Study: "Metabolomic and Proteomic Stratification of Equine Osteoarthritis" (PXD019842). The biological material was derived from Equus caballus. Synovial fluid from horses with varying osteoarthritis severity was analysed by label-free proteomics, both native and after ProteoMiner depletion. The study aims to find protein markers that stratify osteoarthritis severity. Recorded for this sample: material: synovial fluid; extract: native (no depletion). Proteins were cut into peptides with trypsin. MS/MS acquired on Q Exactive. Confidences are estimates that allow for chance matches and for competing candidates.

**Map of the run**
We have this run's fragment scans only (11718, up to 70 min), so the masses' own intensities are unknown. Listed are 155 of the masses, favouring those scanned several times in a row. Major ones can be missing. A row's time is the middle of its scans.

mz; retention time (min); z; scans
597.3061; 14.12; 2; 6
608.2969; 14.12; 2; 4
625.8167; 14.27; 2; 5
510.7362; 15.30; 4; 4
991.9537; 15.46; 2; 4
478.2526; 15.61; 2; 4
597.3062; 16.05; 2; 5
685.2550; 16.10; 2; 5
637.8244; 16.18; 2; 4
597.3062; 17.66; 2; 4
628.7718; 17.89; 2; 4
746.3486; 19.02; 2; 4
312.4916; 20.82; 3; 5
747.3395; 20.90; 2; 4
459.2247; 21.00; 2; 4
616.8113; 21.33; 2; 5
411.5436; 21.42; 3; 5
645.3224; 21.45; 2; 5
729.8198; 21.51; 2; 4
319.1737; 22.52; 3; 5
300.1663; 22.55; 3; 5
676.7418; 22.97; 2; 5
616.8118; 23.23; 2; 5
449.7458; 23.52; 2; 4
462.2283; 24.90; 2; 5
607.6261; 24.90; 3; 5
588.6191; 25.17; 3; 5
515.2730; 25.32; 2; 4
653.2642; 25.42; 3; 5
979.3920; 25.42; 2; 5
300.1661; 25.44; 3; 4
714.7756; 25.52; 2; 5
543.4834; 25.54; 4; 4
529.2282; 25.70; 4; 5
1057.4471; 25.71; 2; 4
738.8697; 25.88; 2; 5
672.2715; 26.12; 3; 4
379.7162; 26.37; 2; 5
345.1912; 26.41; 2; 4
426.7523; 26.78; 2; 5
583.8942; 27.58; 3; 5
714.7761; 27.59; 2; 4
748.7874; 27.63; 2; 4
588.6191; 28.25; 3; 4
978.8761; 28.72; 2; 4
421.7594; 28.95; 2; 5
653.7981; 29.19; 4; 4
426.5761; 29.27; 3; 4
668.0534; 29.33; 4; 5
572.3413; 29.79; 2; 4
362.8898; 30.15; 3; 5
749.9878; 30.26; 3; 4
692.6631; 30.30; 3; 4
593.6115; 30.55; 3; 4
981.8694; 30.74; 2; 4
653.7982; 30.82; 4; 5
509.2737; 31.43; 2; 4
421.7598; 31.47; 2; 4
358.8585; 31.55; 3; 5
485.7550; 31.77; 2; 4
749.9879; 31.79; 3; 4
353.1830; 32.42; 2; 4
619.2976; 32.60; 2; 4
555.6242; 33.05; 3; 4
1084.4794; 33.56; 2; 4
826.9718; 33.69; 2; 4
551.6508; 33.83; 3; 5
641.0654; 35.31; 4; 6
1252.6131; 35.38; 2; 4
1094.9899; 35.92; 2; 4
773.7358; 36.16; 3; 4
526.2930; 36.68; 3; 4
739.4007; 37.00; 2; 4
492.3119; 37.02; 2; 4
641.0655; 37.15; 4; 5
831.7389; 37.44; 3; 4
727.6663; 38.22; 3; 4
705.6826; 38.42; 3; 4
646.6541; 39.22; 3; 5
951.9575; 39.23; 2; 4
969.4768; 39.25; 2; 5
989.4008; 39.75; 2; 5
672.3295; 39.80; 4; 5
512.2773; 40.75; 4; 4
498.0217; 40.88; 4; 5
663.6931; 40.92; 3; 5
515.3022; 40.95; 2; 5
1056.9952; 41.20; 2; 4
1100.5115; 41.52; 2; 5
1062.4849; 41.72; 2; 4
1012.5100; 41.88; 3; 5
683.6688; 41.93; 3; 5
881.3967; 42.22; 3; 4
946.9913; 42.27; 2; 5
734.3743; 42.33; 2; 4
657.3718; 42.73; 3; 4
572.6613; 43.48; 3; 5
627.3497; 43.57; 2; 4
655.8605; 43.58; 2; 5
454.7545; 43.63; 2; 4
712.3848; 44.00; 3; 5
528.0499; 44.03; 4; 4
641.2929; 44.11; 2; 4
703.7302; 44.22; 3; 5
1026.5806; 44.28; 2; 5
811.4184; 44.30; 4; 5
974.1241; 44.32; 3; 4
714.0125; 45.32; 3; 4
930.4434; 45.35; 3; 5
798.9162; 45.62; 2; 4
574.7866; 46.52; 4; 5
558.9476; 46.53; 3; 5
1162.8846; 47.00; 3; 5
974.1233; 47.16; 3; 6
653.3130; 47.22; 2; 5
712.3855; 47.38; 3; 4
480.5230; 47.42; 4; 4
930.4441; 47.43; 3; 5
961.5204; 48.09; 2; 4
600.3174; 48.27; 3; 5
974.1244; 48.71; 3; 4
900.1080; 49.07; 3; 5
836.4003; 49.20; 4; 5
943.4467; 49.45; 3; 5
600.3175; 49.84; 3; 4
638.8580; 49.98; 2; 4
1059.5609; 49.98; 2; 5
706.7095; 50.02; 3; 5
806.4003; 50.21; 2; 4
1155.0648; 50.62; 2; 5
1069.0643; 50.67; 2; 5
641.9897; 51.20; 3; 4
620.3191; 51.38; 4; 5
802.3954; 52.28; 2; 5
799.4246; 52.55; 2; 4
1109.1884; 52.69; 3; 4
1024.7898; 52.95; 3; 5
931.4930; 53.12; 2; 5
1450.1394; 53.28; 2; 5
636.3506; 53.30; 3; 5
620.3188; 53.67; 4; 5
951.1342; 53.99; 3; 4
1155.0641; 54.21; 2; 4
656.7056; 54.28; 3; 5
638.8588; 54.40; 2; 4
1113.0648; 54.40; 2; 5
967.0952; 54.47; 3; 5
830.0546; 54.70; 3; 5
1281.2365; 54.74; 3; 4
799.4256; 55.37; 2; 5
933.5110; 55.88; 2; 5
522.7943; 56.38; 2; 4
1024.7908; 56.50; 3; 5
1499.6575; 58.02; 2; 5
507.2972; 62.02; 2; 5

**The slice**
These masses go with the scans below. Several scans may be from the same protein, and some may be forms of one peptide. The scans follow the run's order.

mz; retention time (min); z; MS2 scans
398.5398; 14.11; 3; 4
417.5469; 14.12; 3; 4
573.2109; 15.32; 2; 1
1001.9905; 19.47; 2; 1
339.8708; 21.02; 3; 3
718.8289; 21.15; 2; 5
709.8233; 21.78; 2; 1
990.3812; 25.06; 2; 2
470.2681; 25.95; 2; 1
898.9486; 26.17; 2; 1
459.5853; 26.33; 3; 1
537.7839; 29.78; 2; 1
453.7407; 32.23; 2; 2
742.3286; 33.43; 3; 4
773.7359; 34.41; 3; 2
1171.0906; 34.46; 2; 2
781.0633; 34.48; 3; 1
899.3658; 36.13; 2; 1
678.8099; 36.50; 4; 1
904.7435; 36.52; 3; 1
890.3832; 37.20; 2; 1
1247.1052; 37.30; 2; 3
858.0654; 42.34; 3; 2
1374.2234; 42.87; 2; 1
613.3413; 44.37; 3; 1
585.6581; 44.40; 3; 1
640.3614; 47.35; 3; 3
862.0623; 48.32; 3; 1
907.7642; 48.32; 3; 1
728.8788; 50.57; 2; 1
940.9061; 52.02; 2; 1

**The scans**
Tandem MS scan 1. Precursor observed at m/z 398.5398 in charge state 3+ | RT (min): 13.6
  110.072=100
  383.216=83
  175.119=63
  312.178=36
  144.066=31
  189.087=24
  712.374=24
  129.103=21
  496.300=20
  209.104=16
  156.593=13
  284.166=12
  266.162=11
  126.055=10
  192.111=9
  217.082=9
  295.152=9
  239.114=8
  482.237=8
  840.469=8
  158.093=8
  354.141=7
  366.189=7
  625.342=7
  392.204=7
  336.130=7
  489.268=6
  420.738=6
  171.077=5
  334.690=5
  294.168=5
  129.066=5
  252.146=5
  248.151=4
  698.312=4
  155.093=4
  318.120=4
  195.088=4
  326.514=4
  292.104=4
Peak assignments: y1 +R = 175.12 | y2 +H = 312.18 | y2^2 = 156.59 | y3 +A = 383.22 | y3^2 = 192.11 | y4 +I = 496.30 | y5 +E = 625.34 | y6 +S = 712.37 | y7 +K = 840.47 | y7^2 = 420.74 | y8^2 +H = 489.27 | y8^3 = 326.51 | b2 +DT = 217.08 | b3 +H = 354.14 | b4 +K = 482.24 | b6 +SE = 698.31 | y1-NH3 = 158.09 | y2-H2O = 294.17 | y2-NH3 = 295.15 | y3-NH3 = 366.19 | b3-H2O = 336.13 | a2 = 189.09 | int AH = 209.10 | int TH = 239.11 | int HK = 266.16 | immonium H = 110.07
Proposed sequence: DTHKSEIAHR, 99%

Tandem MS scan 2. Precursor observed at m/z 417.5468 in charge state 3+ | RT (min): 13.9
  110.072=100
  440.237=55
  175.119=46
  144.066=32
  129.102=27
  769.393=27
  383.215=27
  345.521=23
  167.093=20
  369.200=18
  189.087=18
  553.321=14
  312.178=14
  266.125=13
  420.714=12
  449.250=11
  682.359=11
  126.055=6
Against scan 1, the neutral mass is about 57.02 Da heavier. Recurring here: scan 1's y1. Shifted by that mass: that scan's y2 to 369.20, y3 to 440.24, y4 to 553.32, y5 to 682.36, y6 to 769.39.
Peak assignments: y1 +R = 175.12 | y2 +H(cam) = 369.20 | y3 +A = 440.24 | y4 +I = 553.32 | y5 +E = 682.36 | y6 +S = 769.39 | y7^2 +K = 449.25 | y8^3 +H = 345.52 | a2 = 189.09 | int AH(cam) = 266.13 | immonium H = 110.07
Proposed sequence: DTHKSEIAH(cam)R, 70%

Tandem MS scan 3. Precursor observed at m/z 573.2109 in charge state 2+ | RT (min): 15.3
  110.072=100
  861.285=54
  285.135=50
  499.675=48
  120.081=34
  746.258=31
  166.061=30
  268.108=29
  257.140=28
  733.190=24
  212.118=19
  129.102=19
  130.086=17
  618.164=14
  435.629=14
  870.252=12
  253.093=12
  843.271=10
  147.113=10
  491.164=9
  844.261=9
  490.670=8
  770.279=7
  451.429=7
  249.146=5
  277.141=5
Peak assignments: none made
Proposed sequence: no confident match

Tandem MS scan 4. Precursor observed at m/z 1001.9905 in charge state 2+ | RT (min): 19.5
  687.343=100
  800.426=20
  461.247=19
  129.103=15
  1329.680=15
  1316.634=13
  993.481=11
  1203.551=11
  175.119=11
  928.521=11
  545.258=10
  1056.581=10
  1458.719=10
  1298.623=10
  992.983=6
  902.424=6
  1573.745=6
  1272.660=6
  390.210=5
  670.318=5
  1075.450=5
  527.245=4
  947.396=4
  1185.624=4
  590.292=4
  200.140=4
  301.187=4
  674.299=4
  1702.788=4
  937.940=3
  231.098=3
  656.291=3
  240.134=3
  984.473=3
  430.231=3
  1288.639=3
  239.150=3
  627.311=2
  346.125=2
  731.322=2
Peak assignments: y1 +R = 175.12 | y3 +TN = 390.21 | y4 +A = 461.25 | y5 +E = 590.29 | y6 +P = 687.34 | y7 +I = 800.43 | y8 +K = 928.52 | y9 +Q = 1056.58 | y10 +E = 1185.62 | y11 +S = 1272.66 | y12 +G = 1329.68 | y13 +E = 1458.72 | y14 +D = 1573.75 | y15 +E = 1702.79 | y16^2 +T = 902.42 | y17^2 +A = 937.94 | b2 +KA = 200.14 | b3 +T = 301.19 | b4 +E = 430.23 | b5 +D = 545.26 | b6 +E = 674.30 | b7 +G = 731.32 | b9 +SE = 947.40 | b10 +Q = 1075.45 | b11 +K = 1203.55 | b12 +I = 1316.63 | y6-NH3 = 670.32 | b5-H2O = 527.25 | b6-H2O = 656.29 | b12-H2O = 1298.62 | a12 = 1288.64 | parent-H2O^2 = 992.98 | parent-NH3^2 = 993.48 | int TE = 231.10 | int TED = 346.13
Proposed sequence: KATEDEGSEQKIPEATNR, 99%

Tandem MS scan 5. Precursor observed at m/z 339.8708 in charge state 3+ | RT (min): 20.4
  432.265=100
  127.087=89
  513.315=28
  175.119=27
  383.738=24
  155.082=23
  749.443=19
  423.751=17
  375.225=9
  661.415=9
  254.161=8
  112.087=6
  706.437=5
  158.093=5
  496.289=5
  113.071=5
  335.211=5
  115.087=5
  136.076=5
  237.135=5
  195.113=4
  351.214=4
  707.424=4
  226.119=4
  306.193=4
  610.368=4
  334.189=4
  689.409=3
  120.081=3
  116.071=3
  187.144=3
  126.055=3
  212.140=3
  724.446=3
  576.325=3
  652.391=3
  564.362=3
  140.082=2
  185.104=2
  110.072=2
Peak assignments: y1 +R = 175.12 | y4 +PQL = 513.32 | y5^2 +R = 335.21 | y6^2 +P = 383.74 | y7^2 +P = 432.27 | b2 +GP = 155.08 | y1-NH3 = 158.09 | y4-NH3 = 496.29 | y5-NH3 = 652.39 | y6-NH3 = 749.44 | y6-NH3^2 = 375.23 | y7-NH3^2 = 423.75 | a2 = 127.09 | int PP = 195.11 | int PQ = 226.12 | int PR = 254.16 | int PPR = 351.21 | int PPRPQ = 576.33 | int PPRPQL = 689.41 | immonium R-NH3 = 112.09
Proposed sequence: GPPPRPQLR, 90%

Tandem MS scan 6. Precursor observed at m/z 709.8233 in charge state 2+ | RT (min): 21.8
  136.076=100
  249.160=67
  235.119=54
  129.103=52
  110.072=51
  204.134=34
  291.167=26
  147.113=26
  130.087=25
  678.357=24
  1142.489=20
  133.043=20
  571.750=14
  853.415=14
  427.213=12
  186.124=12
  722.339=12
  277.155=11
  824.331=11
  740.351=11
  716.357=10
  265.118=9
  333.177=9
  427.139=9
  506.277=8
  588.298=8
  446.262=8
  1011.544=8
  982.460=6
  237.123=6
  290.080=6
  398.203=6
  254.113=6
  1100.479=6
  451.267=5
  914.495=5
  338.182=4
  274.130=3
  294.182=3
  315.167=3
Peak assignments: y1 +K = 147.11 | y2 +G = 204.13 | y3 +S = 291.17 | y6 +D(-h2o)SI = 588.30 | y7 +Q = 716.36 | y8 +H = 853.42 | y8^2 = 427.21 | y9 +E = 982.46 | y10 +C(cam) = 1142.49 | y10^2 = 571.75 | b2 +YI = 277.16 | y1-H2O = 129.10 | y1-NH3 = 130.09 | y2-H2O = 186.12 | a2 = 249.16 | int C(cam)E = 290.08 | int C(cam)EH = 427.14 | immonium H = 110.07 | immonium C(cam) = 133.04 | immonium Y = 136.08
Proposed sequence: YIC(cam)EHQD(-h2o)SISGK, 50%; YIC(cam)EHQDS(-h2o)ISGK, 40%
These differ only in where the modification sits.

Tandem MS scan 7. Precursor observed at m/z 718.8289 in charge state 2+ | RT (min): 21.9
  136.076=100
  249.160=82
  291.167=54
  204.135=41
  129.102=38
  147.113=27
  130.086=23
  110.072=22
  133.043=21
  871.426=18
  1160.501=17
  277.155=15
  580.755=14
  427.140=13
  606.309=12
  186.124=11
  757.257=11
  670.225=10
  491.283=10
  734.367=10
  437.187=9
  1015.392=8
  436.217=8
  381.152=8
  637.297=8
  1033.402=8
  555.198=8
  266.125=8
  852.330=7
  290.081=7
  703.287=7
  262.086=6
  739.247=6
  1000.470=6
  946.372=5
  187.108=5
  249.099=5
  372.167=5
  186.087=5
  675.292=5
Peak assignments: y1 +K = 147.11 | y2 +G = 204.14 | y3 +S = 291.17 | y5 +SI = 491.28 | y6 +D = 606.31 | y7 +Q = 734.37 | y8 +H = 871.43 | y8^2 = 436.22 | y9 +E = 1000.47 | y10 +C(cam) = 1160.50 | y10^2 = 580.76 | y11^2 +I = 637.30 | b2 +YI = 277.16 | b3 +C(cam) = 437.19 | b5 +EH = 703.29 | b7 +QD = 946.37 | b8 +S = 1033.40 | y1-H2O = 129.10 | y1-NH3 = 130.09 | y2-H2O = 186.12 | y2-NH3 = 187.11 | b8-H2O = 1015.39 | a2 = 249.16 | a5 = 675.29 | int C(cam)E-CO = 262.09 | int HQ = 266.13 | int C(cam)E = 290.08 | int HQD = 381.15 | int C(cam)EH = 427.14 | int C(cam)EHQ = 555.20 | immonium H = 110.07 | immonium C(cam) = 133.04 | immonium Y = 136.08
Proposed sequence: YIC(cam)EHQDSISGK, 99%

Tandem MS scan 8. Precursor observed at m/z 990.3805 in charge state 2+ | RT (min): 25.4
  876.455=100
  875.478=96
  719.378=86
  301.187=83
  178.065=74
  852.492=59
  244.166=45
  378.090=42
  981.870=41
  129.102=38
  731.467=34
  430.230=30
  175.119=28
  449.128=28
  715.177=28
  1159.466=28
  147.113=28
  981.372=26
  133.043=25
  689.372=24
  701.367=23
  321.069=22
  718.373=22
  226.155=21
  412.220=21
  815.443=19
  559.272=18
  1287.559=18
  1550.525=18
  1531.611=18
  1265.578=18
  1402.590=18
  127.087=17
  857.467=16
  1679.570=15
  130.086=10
Peak assignments: y1 +K = 147.11 | y2 +P = 244.17 | y3 +G = 301.19 | y4 +E = 430.23 | y5 +E = 559.27 | y10 = 1159.47 | y11 +K = 1287.56 | y12 +D = 1402.59 | b2 +C(cam)C(cam) = 321.07 | b3 +G = 378.09 | b4 +A = 449.13 | b13 = 1550.53 | b14 +E = 1679.57 | y1-H2O = 129.10 | y1-NH3 = 130.09 | y2-H2O = 226.16 | y4-H2O = 412.22 | a1 = 133.04 | parent-H2O^2 = 981.37 | parent-NH3^2 = 981.87
Proposed sequence: C(cam)C(cam)GAEDKEAC(cam)FAEEGPK plus a sodium ion in place of a proton (+21.982 Da), site not determined, 90%

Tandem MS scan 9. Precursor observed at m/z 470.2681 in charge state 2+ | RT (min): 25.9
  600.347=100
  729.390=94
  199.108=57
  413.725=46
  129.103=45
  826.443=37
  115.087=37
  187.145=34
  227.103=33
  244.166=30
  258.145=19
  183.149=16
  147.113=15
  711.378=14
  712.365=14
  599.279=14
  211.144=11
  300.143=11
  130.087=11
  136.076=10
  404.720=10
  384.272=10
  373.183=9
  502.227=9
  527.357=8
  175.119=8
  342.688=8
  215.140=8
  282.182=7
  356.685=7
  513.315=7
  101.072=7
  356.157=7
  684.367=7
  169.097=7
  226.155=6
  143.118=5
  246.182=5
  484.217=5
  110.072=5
Peak assignments: y1 +K = 147.11 | y5 = 600.35 | y6 +E = 729.39 | y7 +P = 826.44 | y7^2 = 413.73 | b2 +LP = 211.14 | y1-H2O = 129.10 | y1-NH3 = 130.09 | y6-H2O = 711.38 | y6-NH3 = 712.37 | y6-NH3^2 = 356.69 | y7-H2O^2 = 404.72 | a2 = 183.15 | int PE-CO = 199.11 | int PE = 227.10
Proposed sequence: LPEN(-nh3)RISK, 65%

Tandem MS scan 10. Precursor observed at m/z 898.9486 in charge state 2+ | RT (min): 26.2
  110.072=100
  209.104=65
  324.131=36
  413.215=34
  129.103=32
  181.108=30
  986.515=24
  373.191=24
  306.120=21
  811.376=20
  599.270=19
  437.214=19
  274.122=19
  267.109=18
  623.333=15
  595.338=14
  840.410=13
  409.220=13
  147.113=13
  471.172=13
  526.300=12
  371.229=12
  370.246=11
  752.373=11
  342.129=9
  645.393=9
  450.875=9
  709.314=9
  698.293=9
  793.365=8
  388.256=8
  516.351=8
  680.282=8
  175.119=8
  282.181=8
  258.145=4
Peak assignments: y1 +K = 147.11 | y3 +QI = 388.26 | y4 +K = 516.35 | y5 +E = 645.39 | y8 +PED = 986.52 | b2 +HA = 209.10 | b3 +D = 324.13 | b4 +I = 437.21 | b6 +C(cam)T = 698.29 | b7 +L = 811.38 | y1-H2O = 129.10 | y3-H2O = 370.25 | y3-NH3 = 371.23 | b3-H2O = 306.12 | b6-H2O = 680.28 | b7-H2O = 793.37 | a2 = 181.11 | a4 = 409.22 | int EK = 258.15 | int IC(cam) = 274.12 | int PED = 342.13 | int PEDE = 471.17 | int PEDEK = 599.27 | immonium H = 110.07
Proposed sequence: HADIC(cam)TLPEDEKQIK, 99%

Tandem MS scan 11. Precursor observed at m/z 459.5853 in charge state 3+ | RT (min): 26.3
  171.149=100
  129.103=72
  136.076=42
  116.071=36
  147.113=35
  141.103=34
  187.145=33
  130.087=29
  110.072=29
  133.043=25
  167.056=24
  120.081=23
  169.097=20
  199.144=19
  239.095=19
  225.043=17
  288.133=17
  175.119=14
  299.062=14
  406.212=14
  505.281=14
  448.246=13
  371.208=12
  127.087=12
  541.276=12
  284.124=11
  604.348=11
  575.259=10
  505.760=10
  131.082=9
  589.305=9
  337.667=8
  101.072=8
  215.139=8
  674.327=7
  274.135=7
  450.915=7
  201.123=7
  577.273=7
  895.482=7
Peak assignments: y1 +K = 147.11 | y3 +C(cam)V = 406.21 | y4 +V = 505.28 | y5 +V = 604.35 | y6^2 +H = 371.21 | y8 +GP = 895.48 | y8^2 = 448.25 | y9^2 +D = 505.76 | y10^2 +A = 541.28 | b2 +VV = 199.14 | y1-H2O = 129.10 | y1-NH3 = 130.09 | a2 = 171.15 | int PAD = 284.12 | int PADGPH = 575.26 | immonium H = 110.07 | immonium C(cam) = 133.04
Proposed sequence: VVPADGPHVVC(cam)VK, 75%

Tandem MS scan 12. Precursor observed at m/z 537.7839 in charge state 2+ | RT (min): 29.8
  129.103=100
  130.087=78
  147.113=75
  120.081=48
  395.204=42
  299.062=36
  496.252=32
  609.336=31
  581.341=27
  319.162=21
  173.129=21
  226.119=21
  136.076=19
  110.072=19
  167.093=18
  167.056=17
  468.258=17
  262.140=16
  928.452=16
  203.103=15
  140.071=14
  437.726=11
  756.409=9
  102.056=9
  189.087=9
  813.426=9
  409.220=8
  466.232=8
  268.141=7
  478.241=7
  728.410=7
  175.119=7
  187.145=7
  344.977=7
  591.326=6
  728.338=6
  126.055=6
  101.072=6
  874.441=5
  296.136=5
Peak assignments: y1 +K = 147.11 | y2 +D = 262.14 | y3 +G = 319.16 | y4 +F = 466.23 | y7 +H(cam)TL = 874.44 | y7^2 = 437.73 | b3 +SLH(cam) = 395.20 | b4 +T = 496.25 | b5 +L = 609.34 | b6 +F = 756.41 | b7 +G = 813.43 | b8 +D = 928.45 | y1-H2O = 129.10 | y1-NH3 = 130.09 | b4-H2O = 478.24 | b5-H2O = 591.33 | a2 = 173.13 | a4 = 468.26 | a5 = 581.34 | a6 = 728.41 | int H(cam)T-CO = 268.14 | int H(cam)T = 296.14 | int LH(cam)T = 409.22 | immonium H = 110.07 | immonium F = 120.08
Proposed sequence: SLH(cam)TLFGDK, 85%

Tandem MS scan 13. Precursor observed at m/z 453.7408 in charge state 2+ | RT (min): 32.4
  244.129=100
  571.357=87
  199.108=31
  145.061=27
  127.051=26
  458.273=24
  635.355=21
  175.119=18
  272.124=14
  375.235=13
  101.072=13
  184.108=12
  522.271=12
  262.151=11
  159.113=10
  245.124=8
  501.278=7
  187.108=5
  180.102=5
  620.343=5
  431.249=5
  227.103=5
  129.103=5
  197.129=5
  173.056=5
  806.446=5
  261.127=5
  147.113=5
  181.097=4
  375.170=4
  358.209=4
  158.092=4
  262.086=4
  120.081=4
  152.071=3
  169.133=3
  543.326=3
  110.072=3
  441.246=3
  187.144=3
Peak assignments: y1 +R = 175.12 | y2 +S = 262.15 | y3 +I = 375.24 | y4 +M(ox) = 522.27 | y5 +L = 635.36 | b1 +(cam)-D = 173.06 | b2 +V = 272.12 | y1-NH3 = 158.09 | y2-NH3 = 245.12 | y3-NH3 = 358.21 | y4-CH4SO = 458.27 | y5-CH4SO = 571.36 | a1 = 145.06 | a2 = 244.13 | int LM(ox) = 261.13
Proposed sequence: (cam)-DVLM(ox)ISR, 85%

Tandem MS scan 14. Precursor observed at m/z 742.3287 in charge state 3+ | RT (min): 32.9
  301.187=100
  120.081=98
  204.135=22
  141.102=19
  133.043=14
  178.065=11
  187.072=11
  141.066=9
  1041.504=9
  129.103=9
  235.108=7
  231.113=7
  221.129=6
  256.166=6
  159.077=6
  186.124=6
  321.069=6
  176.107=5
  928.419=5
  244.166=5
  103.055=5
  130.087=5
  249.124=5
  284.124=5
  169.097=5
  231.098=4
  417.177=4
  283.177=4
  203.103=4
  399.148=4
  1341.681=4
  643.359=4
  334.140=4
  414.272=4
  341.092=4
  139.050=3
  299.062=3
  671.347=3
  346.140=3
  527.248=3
Peak assignments: none made
Proposed sequence: none found

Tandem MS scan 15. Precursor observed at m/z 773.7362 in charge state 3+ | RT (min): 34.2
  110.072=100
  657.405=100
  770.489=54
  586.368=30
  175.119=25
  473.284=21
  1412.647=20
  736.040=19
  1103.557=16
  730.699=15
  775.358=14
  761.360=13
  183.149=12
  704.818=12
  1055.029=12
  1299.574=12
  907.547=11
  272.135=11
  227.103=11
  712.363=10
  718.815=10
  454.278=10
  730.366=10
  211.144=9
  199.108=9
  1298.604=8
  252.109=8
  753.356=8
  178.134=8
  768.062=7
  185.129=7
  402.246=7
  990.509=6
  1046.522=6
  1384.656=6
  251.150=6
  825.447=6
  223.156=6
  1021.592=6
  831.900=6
Peak assignments: y1 +R = 175.12 | y3 +LN = 402.25 | y4 +A = 473.28 | y5 +L = 586.37 | y6 +A = 657.41 | y7 +L = 770.49 | y8 +H = 907.55 | y8^2 = 454.28 | y9 +N = 1021.59 | y17^2 = 990.51 | y18^2 +E = 1055.03 | y19^2 +P = 1103.56 | y19^3 = 736.04 | b2 +LP = 211.14 | b6 = 712.36 | b7 +L = 825.45 | b11 = 1298.60 | b12 +N = 1412.65 | b13^2 +H = 775.36 | b14^2 +L = 831.90 | y2-NH3 = 272.14 | y18-NH3^2 = 1046.52 | a2 = 183.15 | a12 = 1384.66 | parent-NH3^3 = 768.06 | int LA = 185.13 | int PE-CO = 199.11 | int HL-CO = 223.16 | int PE = 227.10 | int HL = 251.15 | int NH = 252.11 | immonium H = 110.07
Proposed sequence: LPESERLPC(cam)SENHLALALNR, 99%

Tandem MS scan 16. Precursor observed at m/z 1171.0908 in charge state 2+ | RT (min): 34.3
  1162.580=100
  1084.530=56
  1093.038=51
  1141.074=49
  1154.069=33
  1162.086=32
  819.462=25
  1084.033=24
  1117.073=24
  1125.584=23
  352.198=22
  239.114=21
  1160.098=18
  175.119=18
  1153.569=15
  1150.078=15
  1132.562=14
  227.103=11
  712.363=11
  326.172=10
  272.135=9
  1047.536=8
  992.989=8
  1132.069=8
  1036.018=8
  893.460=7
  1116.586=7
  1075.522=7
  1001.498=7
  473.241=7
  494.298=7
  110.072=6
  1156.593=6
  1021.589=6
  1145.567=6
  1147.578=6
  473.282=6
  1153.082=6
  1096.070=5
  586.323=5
Peak assignments: none made
Proposed sequence: not identified

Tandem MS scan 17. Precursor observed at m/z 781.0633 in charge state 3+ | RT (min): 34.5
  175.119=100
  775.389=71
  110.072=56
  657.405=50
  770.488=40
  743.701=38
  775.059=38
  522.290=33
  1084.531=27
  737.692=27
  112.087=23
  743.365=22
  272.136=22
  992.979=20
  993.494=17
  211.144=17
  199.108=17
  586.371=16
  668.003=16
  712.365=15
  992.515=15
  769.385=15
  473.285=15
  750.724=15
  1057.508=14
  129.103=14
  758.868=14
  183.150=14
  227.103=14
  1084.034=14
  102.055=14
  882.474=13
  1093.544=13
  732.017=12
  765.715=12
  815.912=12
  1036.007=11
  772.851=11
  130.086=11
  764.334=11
Peak assignments: y1 +R = 175.12 | y4 +ALN = 473.29 | y5 +L = 586.37 | y6 +A = 657.41 | y7 +L = 770.49 | y13^2 = 758.87 | y17^3 = 668.00 | y19^3 +PE = 743.37 | b2 +LP = 211.14 | b6 = 712.37 | b19^2 = 1084.03 | y2-NH3 = 272.14 | y17-NH3^2 = 992.98 | y18-NH3^2 = 1057.51 | a2 = 183.15 | parent-H2O^3 = 775.06 | parent-NH3^3 = 775.39 | int PE-CO = 199.11 | int PE = 227.10 | immonium E = 102.06 | immonium H = 110.07 | immonium R-NH3 = 112.09 | y19^3 13C = 743.70 | b19^2 13C = 1084.53
Proposed sequence: LPESERLPC(cam)SENHLALALNR with a sodium ion in place of a proton (+21.982 Da) (unlocalised), 40%

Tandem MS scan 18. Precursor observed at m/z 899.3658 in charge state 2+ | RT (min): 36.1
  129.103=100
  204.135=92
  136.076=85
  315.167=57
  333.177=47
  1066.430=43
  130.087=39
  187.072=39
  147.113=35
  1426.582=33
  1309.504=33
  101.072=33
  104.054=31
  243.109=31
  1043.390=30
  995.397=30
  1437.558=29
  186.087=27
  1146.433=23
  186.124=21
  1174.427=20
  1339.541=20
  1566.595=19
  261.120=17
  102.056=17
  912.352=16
Peak assignments: none made
Proposed sequence: unassigned

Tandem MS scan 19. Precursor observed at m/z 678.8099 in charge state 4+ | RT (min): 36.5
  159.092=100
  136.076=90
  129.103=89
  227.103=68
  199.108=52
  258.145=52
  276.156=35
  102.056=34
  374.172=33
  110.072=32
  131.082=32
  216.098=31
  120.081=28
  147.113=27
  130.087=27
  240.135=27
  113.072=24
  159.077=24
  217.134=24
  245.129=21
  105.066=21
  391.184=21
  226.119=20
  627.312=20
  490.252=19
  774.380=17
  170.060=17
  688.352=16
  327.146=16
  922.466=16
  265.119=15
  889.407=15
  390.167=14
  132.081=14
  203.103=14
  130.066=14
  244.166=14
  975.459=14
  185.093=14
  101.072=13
Peak assignments: y1 +K = 147.11 | y2 +E = 276.16 | y3 +D = 391.18 | y4 +V = 490.25 | y5 +H = 627.31 | y6 +F = 774.38 | y7 +D = 889.41 | b2 +GT = 159.08 | b8 = 975.46 | y1-H2O = 129.10 | y1-NH3 = 130.09 | y2-H2O = 258.15 | b3-H2O = 327.15 | a2 = 131.08 | int TT-H2O = 185.09 | int EP-CO = 199.11 | int TT = 203.10 | int PF-CO = 217.13 | int EP = 227.10 | int PF = 245.13 | int YT = 265.12 | int PFE = 374.17 | int PEY = 390.17 | immonium Q = 101.07 | immonium E = 102.06 | immonium H = 110.07 | immonium F = 120.08 | immonium Y = 136.08 | immonium W = 159.09
Proposed sequence: GTWEKPFEPEYTTEQDFHVDEK, 90%

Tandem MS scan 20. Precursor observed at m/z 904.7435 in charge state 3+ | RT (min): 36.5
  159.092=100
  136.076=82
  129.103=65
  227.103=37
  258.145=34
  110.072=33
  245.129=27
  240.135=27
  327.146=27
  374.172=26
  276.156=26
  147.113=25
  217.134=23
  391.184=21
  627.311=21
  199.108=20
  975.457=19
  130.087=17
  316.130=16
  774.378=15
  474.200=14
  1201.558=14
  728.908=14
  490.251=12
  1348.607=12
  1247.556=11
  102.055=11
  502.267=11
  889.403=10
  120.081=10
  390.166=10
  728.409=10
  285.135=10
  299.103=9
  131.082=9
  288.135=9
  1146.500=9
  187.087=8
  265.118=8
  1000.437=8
The same neutral mass as scan 19, in a different charge state and at about the same time. Shared peaks include that scan's b8, y1, y2, y3, y4, y5, y6 and y7.
Peak assignments: y1 +K = 147.11 | y2 +E = 276.16 | y3 +D = 391.18 | y4 +V = 490.25 | y5 +H = 627.31 | y6 +F = 774.38 | y7 +D = 889.40 | y9 +EQ = 1146.50 | y10 +T = 1247.56 | y11 +T = 1348.61 | b4 = 474.20 | b8 = 975.46 | b10 +PE = 1201.56 | y1-H2O = 129.10 | y1-NH3 = 130.09 | y2-H2O = 258.15 | y3-H2O^2 = 187.09 | y8-NH3 = 1000.44 | b3-H2O = 327.15 | a2 = 131.08 | int EP-CO = 199.11 | int PF-CO = 217.13 | int EP = 227.10 | int PF = 245.13 | int YT = 265.12 | int FH = 285.14 | int TW = 288.14 | int WE = 316.13 | int PFE = 374.17 | int PEY = 390.17 | int EKPF = 502.27 | immonium E = 102.06 | immonium H = 110.07 | immonium F = 120.08 | immonium Y = 136.08 | immonium W = 159.09
Proposed sequence: GTWEKPFEPEYTTEQDFHVDEK, 99%

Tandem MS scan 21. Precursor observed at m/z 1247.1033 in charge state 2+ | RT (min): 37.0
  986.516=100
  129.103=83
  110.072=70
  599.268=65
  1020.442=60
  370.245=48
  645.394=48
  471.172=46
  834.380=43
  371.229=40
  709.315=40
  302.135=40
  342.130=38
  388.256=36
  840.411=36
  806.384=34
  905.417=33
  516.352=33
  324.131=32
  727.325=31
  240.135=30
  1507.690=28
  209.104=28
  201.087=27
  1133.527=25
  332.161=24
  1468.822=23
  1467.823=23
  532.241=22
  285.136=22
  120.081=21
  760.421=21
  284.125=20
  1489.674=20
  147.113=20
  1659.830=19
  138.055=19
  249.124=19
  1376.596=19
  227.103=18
Against scan 10, this peptide measures about 696.31 Da heavier. Shared peaks include scan 10's y1, y3, y4, y5 and y8. Moved by the same mass: that scan's b2 to 905.42 (b8 here), b3 to 1020.44 (b9 here), b4 to 1133.53 (b10 here), b7 to 1507.69 (b13 here).
Peak assignments: y1 +K = 147.11 | y3 +QI = 388.26 | y4 +K = 516.35 | y5 +E = 645.39 | y6 +D = 760.42 | y8 +PE = 986.52 | y14 = 1659.83 | b2 +AE = 201.09 | b3 +T = 302.14 | b7 = 834.38 | b8 +A = 905.42 | b9 +D = 1020.44 | b10 +I = 1133.53 | b13 +C(cam)TL = 1507.69 | y1-H2O = 129.10 | y3-H2O = 370.25 | y3-NH3 = 371.23 | b3-H2O = 284.13 | b5-H2O = 532.24 | b12-H2O = 1376.60 | b13-H2O = 1489.67 | a7 = 806.38 | int HA = 209.10 | int PE = 227.10 | int TF = 249.12 | int FH = 285.14 | int HAD = 324.13 | int PED = 342.13 | int PEDE = 471.17 | int PEDEK = 599.27 | int PEDEKQ = 727.33 | immonium H = 110.07 | immonium F = 120.08
Proposed sequence: AETFTFHADIC(cam)TLPEDEKQIK, 99%

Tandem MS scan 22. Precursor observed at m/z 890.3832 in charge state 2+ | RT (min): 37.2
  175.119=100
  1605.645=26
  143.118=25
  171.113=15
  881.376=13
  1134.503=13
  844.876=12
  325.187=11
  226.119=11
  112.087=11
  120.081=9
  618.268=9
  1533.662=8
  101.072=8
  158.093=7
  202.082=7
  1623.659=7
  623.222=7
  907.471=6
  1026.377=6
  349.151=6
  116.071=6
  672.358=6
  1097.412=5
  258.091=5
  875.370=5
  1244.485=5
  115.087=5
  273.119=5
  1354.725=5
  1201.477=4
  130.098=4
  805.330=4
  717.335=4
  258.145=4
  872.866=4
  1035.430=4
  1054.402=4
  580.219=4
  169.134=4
Peak assignments: none made
Proposed sequence: no confident match

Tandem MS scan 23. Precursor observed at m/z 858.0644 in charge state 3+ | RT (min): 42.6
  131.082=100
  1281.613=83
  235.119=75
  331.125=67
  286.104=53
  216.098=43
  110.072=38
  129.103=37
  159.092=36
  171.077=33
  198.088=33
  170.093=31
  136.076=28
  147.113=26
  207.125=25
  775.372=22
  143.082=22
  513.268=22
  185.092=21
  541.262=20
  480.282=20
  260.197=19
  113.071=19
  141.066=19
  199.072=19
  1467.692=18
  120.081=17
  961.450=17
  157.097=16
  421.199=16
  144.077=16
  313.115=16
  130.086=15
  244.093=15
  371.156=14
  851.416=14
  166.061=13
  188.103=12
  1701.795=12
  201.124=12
Peak assignments: y1 +K = 147.11 | y2 +L = 260.20 | y4 +GY = 480.28 | y11 = 1281.61 | y12 +W = 1467.69 | y14 +PH = 1701.80 | b2 +(cam)-TG = 216.10 | b3 +D = 331.13 | y1-H2O = 129.10 | y1-NH3 = 130.09 | b2-H2O = 198.09 | b3-H2O = 313.12 | a1 = 131.08 | a2 = 188.10 | int PS-CO = 157.10 | int PS = 185.09 | int PH-CO = 207.13 | int PH = 235.12 | int DQ = 244.09 | int PSGE = 371.16 | int PHW = 421.20 | int PSGEGL = 541.26 | immonium H = 110.07 | immonium F = 120.08 | immonium Y = 136.08 | immonium W = 159.09
Proposed sequence: (cam)-TGDPSGEGLPHWPAFDQNEGYLK, 40%

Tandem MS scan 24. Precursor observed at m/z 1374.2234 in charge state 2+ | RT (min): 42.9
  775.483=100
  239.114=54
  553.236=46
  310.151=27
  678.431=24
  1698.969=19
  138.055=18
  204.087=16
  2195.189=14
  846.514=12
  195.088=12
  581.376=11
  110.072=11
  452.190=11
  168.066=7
Peak assignments: y5 = 581.38 | y6 +P = 678.43 | y7 +P = 775.48 | y8 +A = 846.51 | y16 = 1698.97 | y22 = 2195.19 | b2 +TH = 239.11 | b3 +A = 310.15 | b6 +AGD = 553.24 | immonium H = 110.07
Proposed sequence: THAAGDPSGPSAPVTIEELAAPPPPVLR, 90%

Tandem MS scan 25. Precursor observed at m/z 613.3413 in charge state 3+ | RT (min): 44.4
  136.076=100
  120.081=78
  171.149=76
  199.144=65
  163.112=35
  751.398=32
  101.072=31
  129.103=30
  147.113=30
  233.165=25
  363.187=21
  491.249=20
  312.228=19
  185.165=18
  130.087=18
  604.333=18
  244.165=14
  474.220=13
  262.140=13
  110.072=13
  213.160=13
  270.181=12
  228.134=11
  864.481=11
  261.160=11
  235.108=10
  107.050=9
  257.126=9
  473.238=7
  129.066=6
Peak assignments: y1 +K = 147.11 | y2 +D = 262.14 | y3 +T = 363.19 | y4 +Q = 491.25 | y5 +I = 604.33 | y6 +F = 751.40 | y7 +L = 864.48 | b2 +VV = 199.14 | b3 +L = 312.23 | y1-H2O = 129.10 | y1-NH3 = 130.09 | y4-H2O = 473.24 | y4-NH3 = 474.22 | a2 = 171.15 | int GA = 129.07 | int VL-CO = 185.17 | int VL = 213.16 | int VGA = 228.13 | int LF-CO = 233.17 | int GAQ = 257.13 | int LF = 261.16 | int LVG = 270.18 | immonium Q = 101.07 | immonium F = 120.08 | immonium Y = 136.08
Proposed sequence: VVLVGAQSGYLFIQTDK, 99%

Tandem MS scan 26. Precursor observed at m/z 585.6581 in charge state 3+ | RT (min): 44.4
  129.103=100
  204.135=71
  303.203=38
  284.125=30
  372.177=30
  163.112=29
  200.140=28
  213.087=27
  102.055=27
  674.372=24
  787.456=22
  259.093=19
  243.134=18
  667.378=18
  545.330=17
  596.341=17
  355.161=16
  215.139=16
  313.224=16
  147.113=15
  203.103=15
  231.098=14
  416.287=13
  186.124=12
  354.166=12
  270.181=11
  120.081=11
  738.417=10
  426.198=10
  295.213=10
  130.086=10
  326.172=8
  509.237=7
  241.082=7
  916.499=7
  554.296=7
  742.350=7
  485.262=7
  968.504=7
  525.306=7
Peak assignments: y1 +K = 147.11 | y2 +G = 204.14 | y3 +V = 303.20 | y4 +L = 416.29 | y5 +E = 545.33 | y6 +E = 674.37 | y7 +L = 787.46 | y8 +E = 916.50 | b2 +AK = 200.14 | b3 +L = 313.22 | b5 +PD = 525.31 | b6 +A = 596.34 | b7 +A = 667.38 | b8 +A = 738.42 | b10 +TE = 968.50 | y1-H2O = 129.10 | y1-NH3 = 130.09 | y2-H2O = 186.12 | b3-H2O = 295.21 | int TE-CO = 203.10 | int PD = 213.09 | int EL-CO = 215.14 | int TE = 231.10 | int EE-H2O = 241.08 | int EL = 243.13 | int EE = 259.09 | int LVG = 270.18 | int PDA = 284.13 | int LPD = 326.17 | int ELE-H2O = 354.17 | int PDAA = 355.16 | int ELE = 372.18 | int PDAAA = 426.20 | int LEEL = 485.26 | immonium E = 102.06
Proposed sequence: AKLPDAAATELEELVGK, 99%

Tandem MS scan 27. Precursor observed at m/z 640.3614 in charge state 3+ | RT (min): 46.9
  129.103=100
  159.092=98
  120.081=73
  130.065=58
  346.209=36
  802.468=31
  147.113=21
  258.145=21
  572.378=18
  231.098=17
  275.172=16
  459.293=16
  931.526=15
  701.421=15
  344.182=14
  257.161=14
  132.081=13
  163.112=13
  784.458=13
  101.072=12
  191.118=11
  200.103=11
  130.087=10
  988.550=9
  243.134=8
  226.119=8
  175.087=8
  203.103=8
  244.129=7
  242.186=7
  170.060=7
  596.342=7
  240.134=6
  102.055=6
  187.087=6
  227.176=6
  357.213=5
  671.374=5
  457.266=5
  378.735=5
Peak assignments: y1 +K = 147.11 | y2 +Q = 275.17 | y3 +A = 346.21 | y4 +L = 459.29 | y5 +L = 572.38 | y6 +E = 701.42 | y7 +T = 802.47 | y8 +W = 988.55 | b2 +LK = 242.19 | b3 +D = 357.21 | b7 = 784.46 | b8 +F = 931.53 | y1-H2O = 129.10 | y1-NH3 = 130.09 | y2-H2O = 257.16 | y2-NH3 = 258.15 | b5-H2O = 596.34 | b8-H2O^2 = 457.27 | int AQ = 200.10 | int TE-CO = 203.10 | int LL = 227.18 | int TE = 231.10 | int EL = 243.13 | int KD = 244.13 | int TEL = 344.18 | immonium Q = 101.07 | immonium E = 102.06 | immonium F = 120.08 | immonium W = 159.09
Proposed sequence: LKDKEVAFWTELLAQK, 99%

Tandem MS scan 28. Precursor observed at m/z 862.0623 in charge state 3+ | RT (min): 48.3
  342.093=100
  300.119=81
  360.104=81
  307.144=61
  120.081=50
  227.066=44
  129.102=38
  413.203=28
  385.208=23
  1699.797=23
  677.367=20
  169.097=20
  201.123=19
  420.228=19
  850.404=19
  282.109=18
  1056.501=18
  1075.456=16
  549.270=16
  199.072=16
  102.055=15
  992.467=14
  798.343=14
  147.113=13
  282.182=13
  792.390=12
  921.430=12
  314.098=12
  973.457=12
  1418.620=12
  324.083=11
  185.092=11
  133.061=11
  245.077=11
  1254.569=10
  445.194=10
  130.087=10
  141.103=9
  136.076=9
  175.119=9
Peak assignments: none made
Proposed sequence: none found

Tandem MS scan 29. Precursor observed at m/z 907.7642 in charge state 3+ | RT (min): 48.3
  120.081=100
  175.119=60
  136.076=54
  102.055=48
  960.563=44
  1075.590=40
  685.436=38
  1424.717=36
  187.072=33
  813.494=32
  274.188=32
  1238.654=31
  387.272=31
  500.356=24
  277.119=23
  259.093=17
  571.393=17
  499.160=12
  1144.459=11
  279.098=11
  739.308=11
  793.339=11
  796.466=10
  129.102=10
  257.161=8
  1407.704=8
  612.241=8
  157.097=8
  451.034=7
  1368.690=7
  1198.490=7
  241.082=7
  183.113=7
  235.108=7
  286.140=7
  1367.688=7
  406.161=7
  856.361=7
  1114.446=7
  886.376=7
Peak assignments: y1 +R = 175.12 | y2 +V = 274.19 | y3 +I = 387.27 | y4 +L = 500.36 | y5 +A = 571.39 | y6 +N = 685.44 | y7 +Q = 813.49 | y8 +F = 960.56 | y9 +D = 1075.59 | y10 +Y = 1238.65 | y11 +E = 1367.69 | y12 +G = 1424.72 | b5 = 793.34 | b8 +FEE = 1198.49 | y2-NH3 = 257.16 | y7-NH3 = 796.47 | int VG-CO = 129.10 | int VG = 157.10 | int GE = 187.07 | int EE-H2O = 241.08 | int EE = 259.09 | int FE = 277.12 | int YD = 279.10 | int EVG = 286.14 | int FEE = 406.16 | immonium E = 102.06 | immonium F = 120.08 | immonium Y = 136.08 | y11 13C = 1368.69
Proposed sequence: K(hex)NC(cam)DLFEEVGEYDFQNALIVR, 80%

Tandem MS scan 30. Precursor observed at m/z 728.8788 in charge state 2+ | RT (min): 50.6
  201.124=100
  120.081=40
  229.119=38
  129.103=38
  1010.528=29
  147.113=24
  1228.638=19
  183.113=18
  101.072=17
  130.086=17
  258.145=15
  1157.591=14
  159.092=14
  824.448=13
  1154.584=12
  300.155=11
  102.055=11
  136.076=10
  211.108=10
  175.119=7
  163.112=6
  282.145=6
Peak assignments: y1 +K = 147.11 | y7 = 824.45 | y8 +W = 1010.53 | y9 +F = 1157.59 | y10 +A = 1228.64 | b2 +EV = 229.12 | b3 +A = 300.16 | y1-H2O = 129.10 | y1-NH3 = 130.09 | y2-NH3 = 258.15 | b2-H2O = 211.11 | b3-H2O = 282.15 | a1 = 102.06 | a2 = 201.12 | immonium Q = 101.07 | immonium F = 120.08 | immonium W = 159.09
Proposed sequence: EVAFWTELLAQK with a sodium ion in place of a proton (+21.982 Da); the site is not settled, 40%

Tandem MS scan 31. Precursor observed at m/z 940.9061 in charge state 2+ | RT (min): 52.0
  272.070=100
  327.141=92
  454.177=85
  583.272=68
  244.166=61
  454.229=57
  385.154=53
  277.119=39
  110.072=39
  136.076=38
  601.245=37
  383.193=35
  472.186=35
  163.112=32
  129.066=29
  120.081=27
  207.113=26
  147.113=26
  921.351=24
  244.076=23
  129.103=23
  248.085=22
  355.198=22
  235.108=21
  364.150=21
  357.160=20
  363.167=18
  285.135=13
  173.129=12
Peak assignments: y3 +HGN = 327.14 | y8 = 921.35 | b2 +Q(-nh3)C(cam) = 272.07 | b3 +L = 385.15 | b4 +S = 472.19 | b4-H2O = 454.18 | b5-H2O = 601.25 | a2 = 244.08 | a3 = 357.16 | int SF-CO = 207.11 | int SF = 235.11 | int FE = 277.12 | int FH = 285.14 | int SFE = 364.15 | immonium H = 110.07 | immonium F = 120.08
Proposed sequence: Q(-nh3)C(cam)LSFELVDAC(cam)TFHGN, 40%

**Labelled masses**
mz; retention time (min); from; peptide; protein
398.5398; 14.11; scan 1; DTHKSEIAHR; ALB
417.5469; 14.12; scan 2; DTHKSEIAH(cam)R (uncertain); ALB, if the peptide is right
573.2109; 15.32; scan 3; unlabelled; -
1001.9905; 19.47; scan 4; KATEDEGSEQKIPEATNR; SERPINC1
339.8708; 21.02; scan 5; GPPPRPQLR; A1BG
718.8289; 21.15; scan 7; YIC(cam)EHQDSISGK; ALB
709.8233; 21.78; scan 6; YIC(cam)EHQD(-h2o)SISGK (site uncertain); ALB
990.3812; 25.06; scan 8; C(cam)C(cam)GAEDKEAC(cam)FAEEGPK plus a sodium ion in place of a proton (+21.982 Da), site not determined; a variant or close relative of ALB
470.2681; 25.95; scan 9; LPEN(-nh3)RISK (uncertain); IL1RAP, if the peptide is right
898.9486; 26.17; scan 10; HADIC(cam)TLPEDEKQIK; ALB
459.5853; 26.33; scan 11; VVPADGPHVVC(cam)VK (uncertain); -
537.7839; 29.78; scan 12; SLH(cam)TLFGDK; ALB
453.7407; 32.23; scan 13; (cam)-DVLM(ox)ISR; IGHM
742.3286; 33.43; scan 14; unlabelled; -
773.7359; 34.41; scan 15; LPESERLPC(cam)SENHLALALNR; ALB
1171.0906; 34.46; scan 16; unlabelled; -
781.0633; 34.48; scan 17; LPESERLPC(cam)SENHLALALNR plus a sodium ion in place of a proton (+21.982 Da), site not determined (only a guess); ALB, if the peptide is right
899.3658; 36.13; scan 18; unlabelled; -
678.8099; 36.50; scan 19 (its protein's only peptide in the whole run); GTWEKPFEPEYTTEQDFHVDEK; Alpha-1-antiproteinase 2 (P38029) (rests on one peptide)
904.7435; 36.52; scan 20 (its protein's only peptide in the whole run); GTWEKPFEPEYTTEQDFHVDEK; Alpha-1-antiproteinase 2 (P38029) (rests on one peptide)
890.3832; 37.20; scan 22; unlabelled; -
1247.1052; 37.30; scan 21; AETFTFHADIC(cam)TLPEDEKQIK; ALB
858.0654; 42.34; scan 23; (cam)-TGDPSGEGLPHWPAFDQNEGYLK (only a guess); Carboxylic ester hydrolase (A0A9L0SFT5), if the peptide is right
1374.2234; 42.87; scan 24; THAAGDPSGPSAPVTIEELAAPPPPVLR; A1BG
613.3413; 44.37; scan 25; VVLVGAQSGYLFIQTDK; Complement C3 (A0A9L0RG95)
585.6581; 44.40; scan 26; AKLPDAAATELEELVGK; Vitamin D-binding protein (F6T0P6)
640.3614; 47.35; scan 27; LKDKEVAFWTELLAQK; Carboxylic ester hydrolase (A0A9L0SFT5)
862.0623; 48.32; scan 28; unlabelled; -
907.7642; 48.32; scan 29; K(hex)NC(cam)DLFEEVGEYDFQNALIVR (uncertain); ALB, if the peptide is right
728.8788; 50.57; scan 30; EVAFWTELLAQK with a sodium ion in place of a proton (+21.982 Da); the site is not settled (only a guess); Carboxylic ester hydrolase (A0A9L0SFT5), if the peptide is right
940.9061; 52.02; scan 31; Q(-nh3)C(cam)LSFELVDAC(cam)TFHGN (only a guess); Transferrin (F6PKE1), if the peptide is right

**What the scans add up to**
- Scans 1, 6, 7, 8, 10, 12, 15 and 21: 7 peptides of Albumin (ALB, P35747) or of its close relatives. Scans 2, 17 and 29 may belong here too.
- Scans 5 and 24: 2 peptides of Alpha-1-B glycoprotein (A1BG, F6VJR6). These scans cover residues 189-216 and 408-416 of its 506 residues.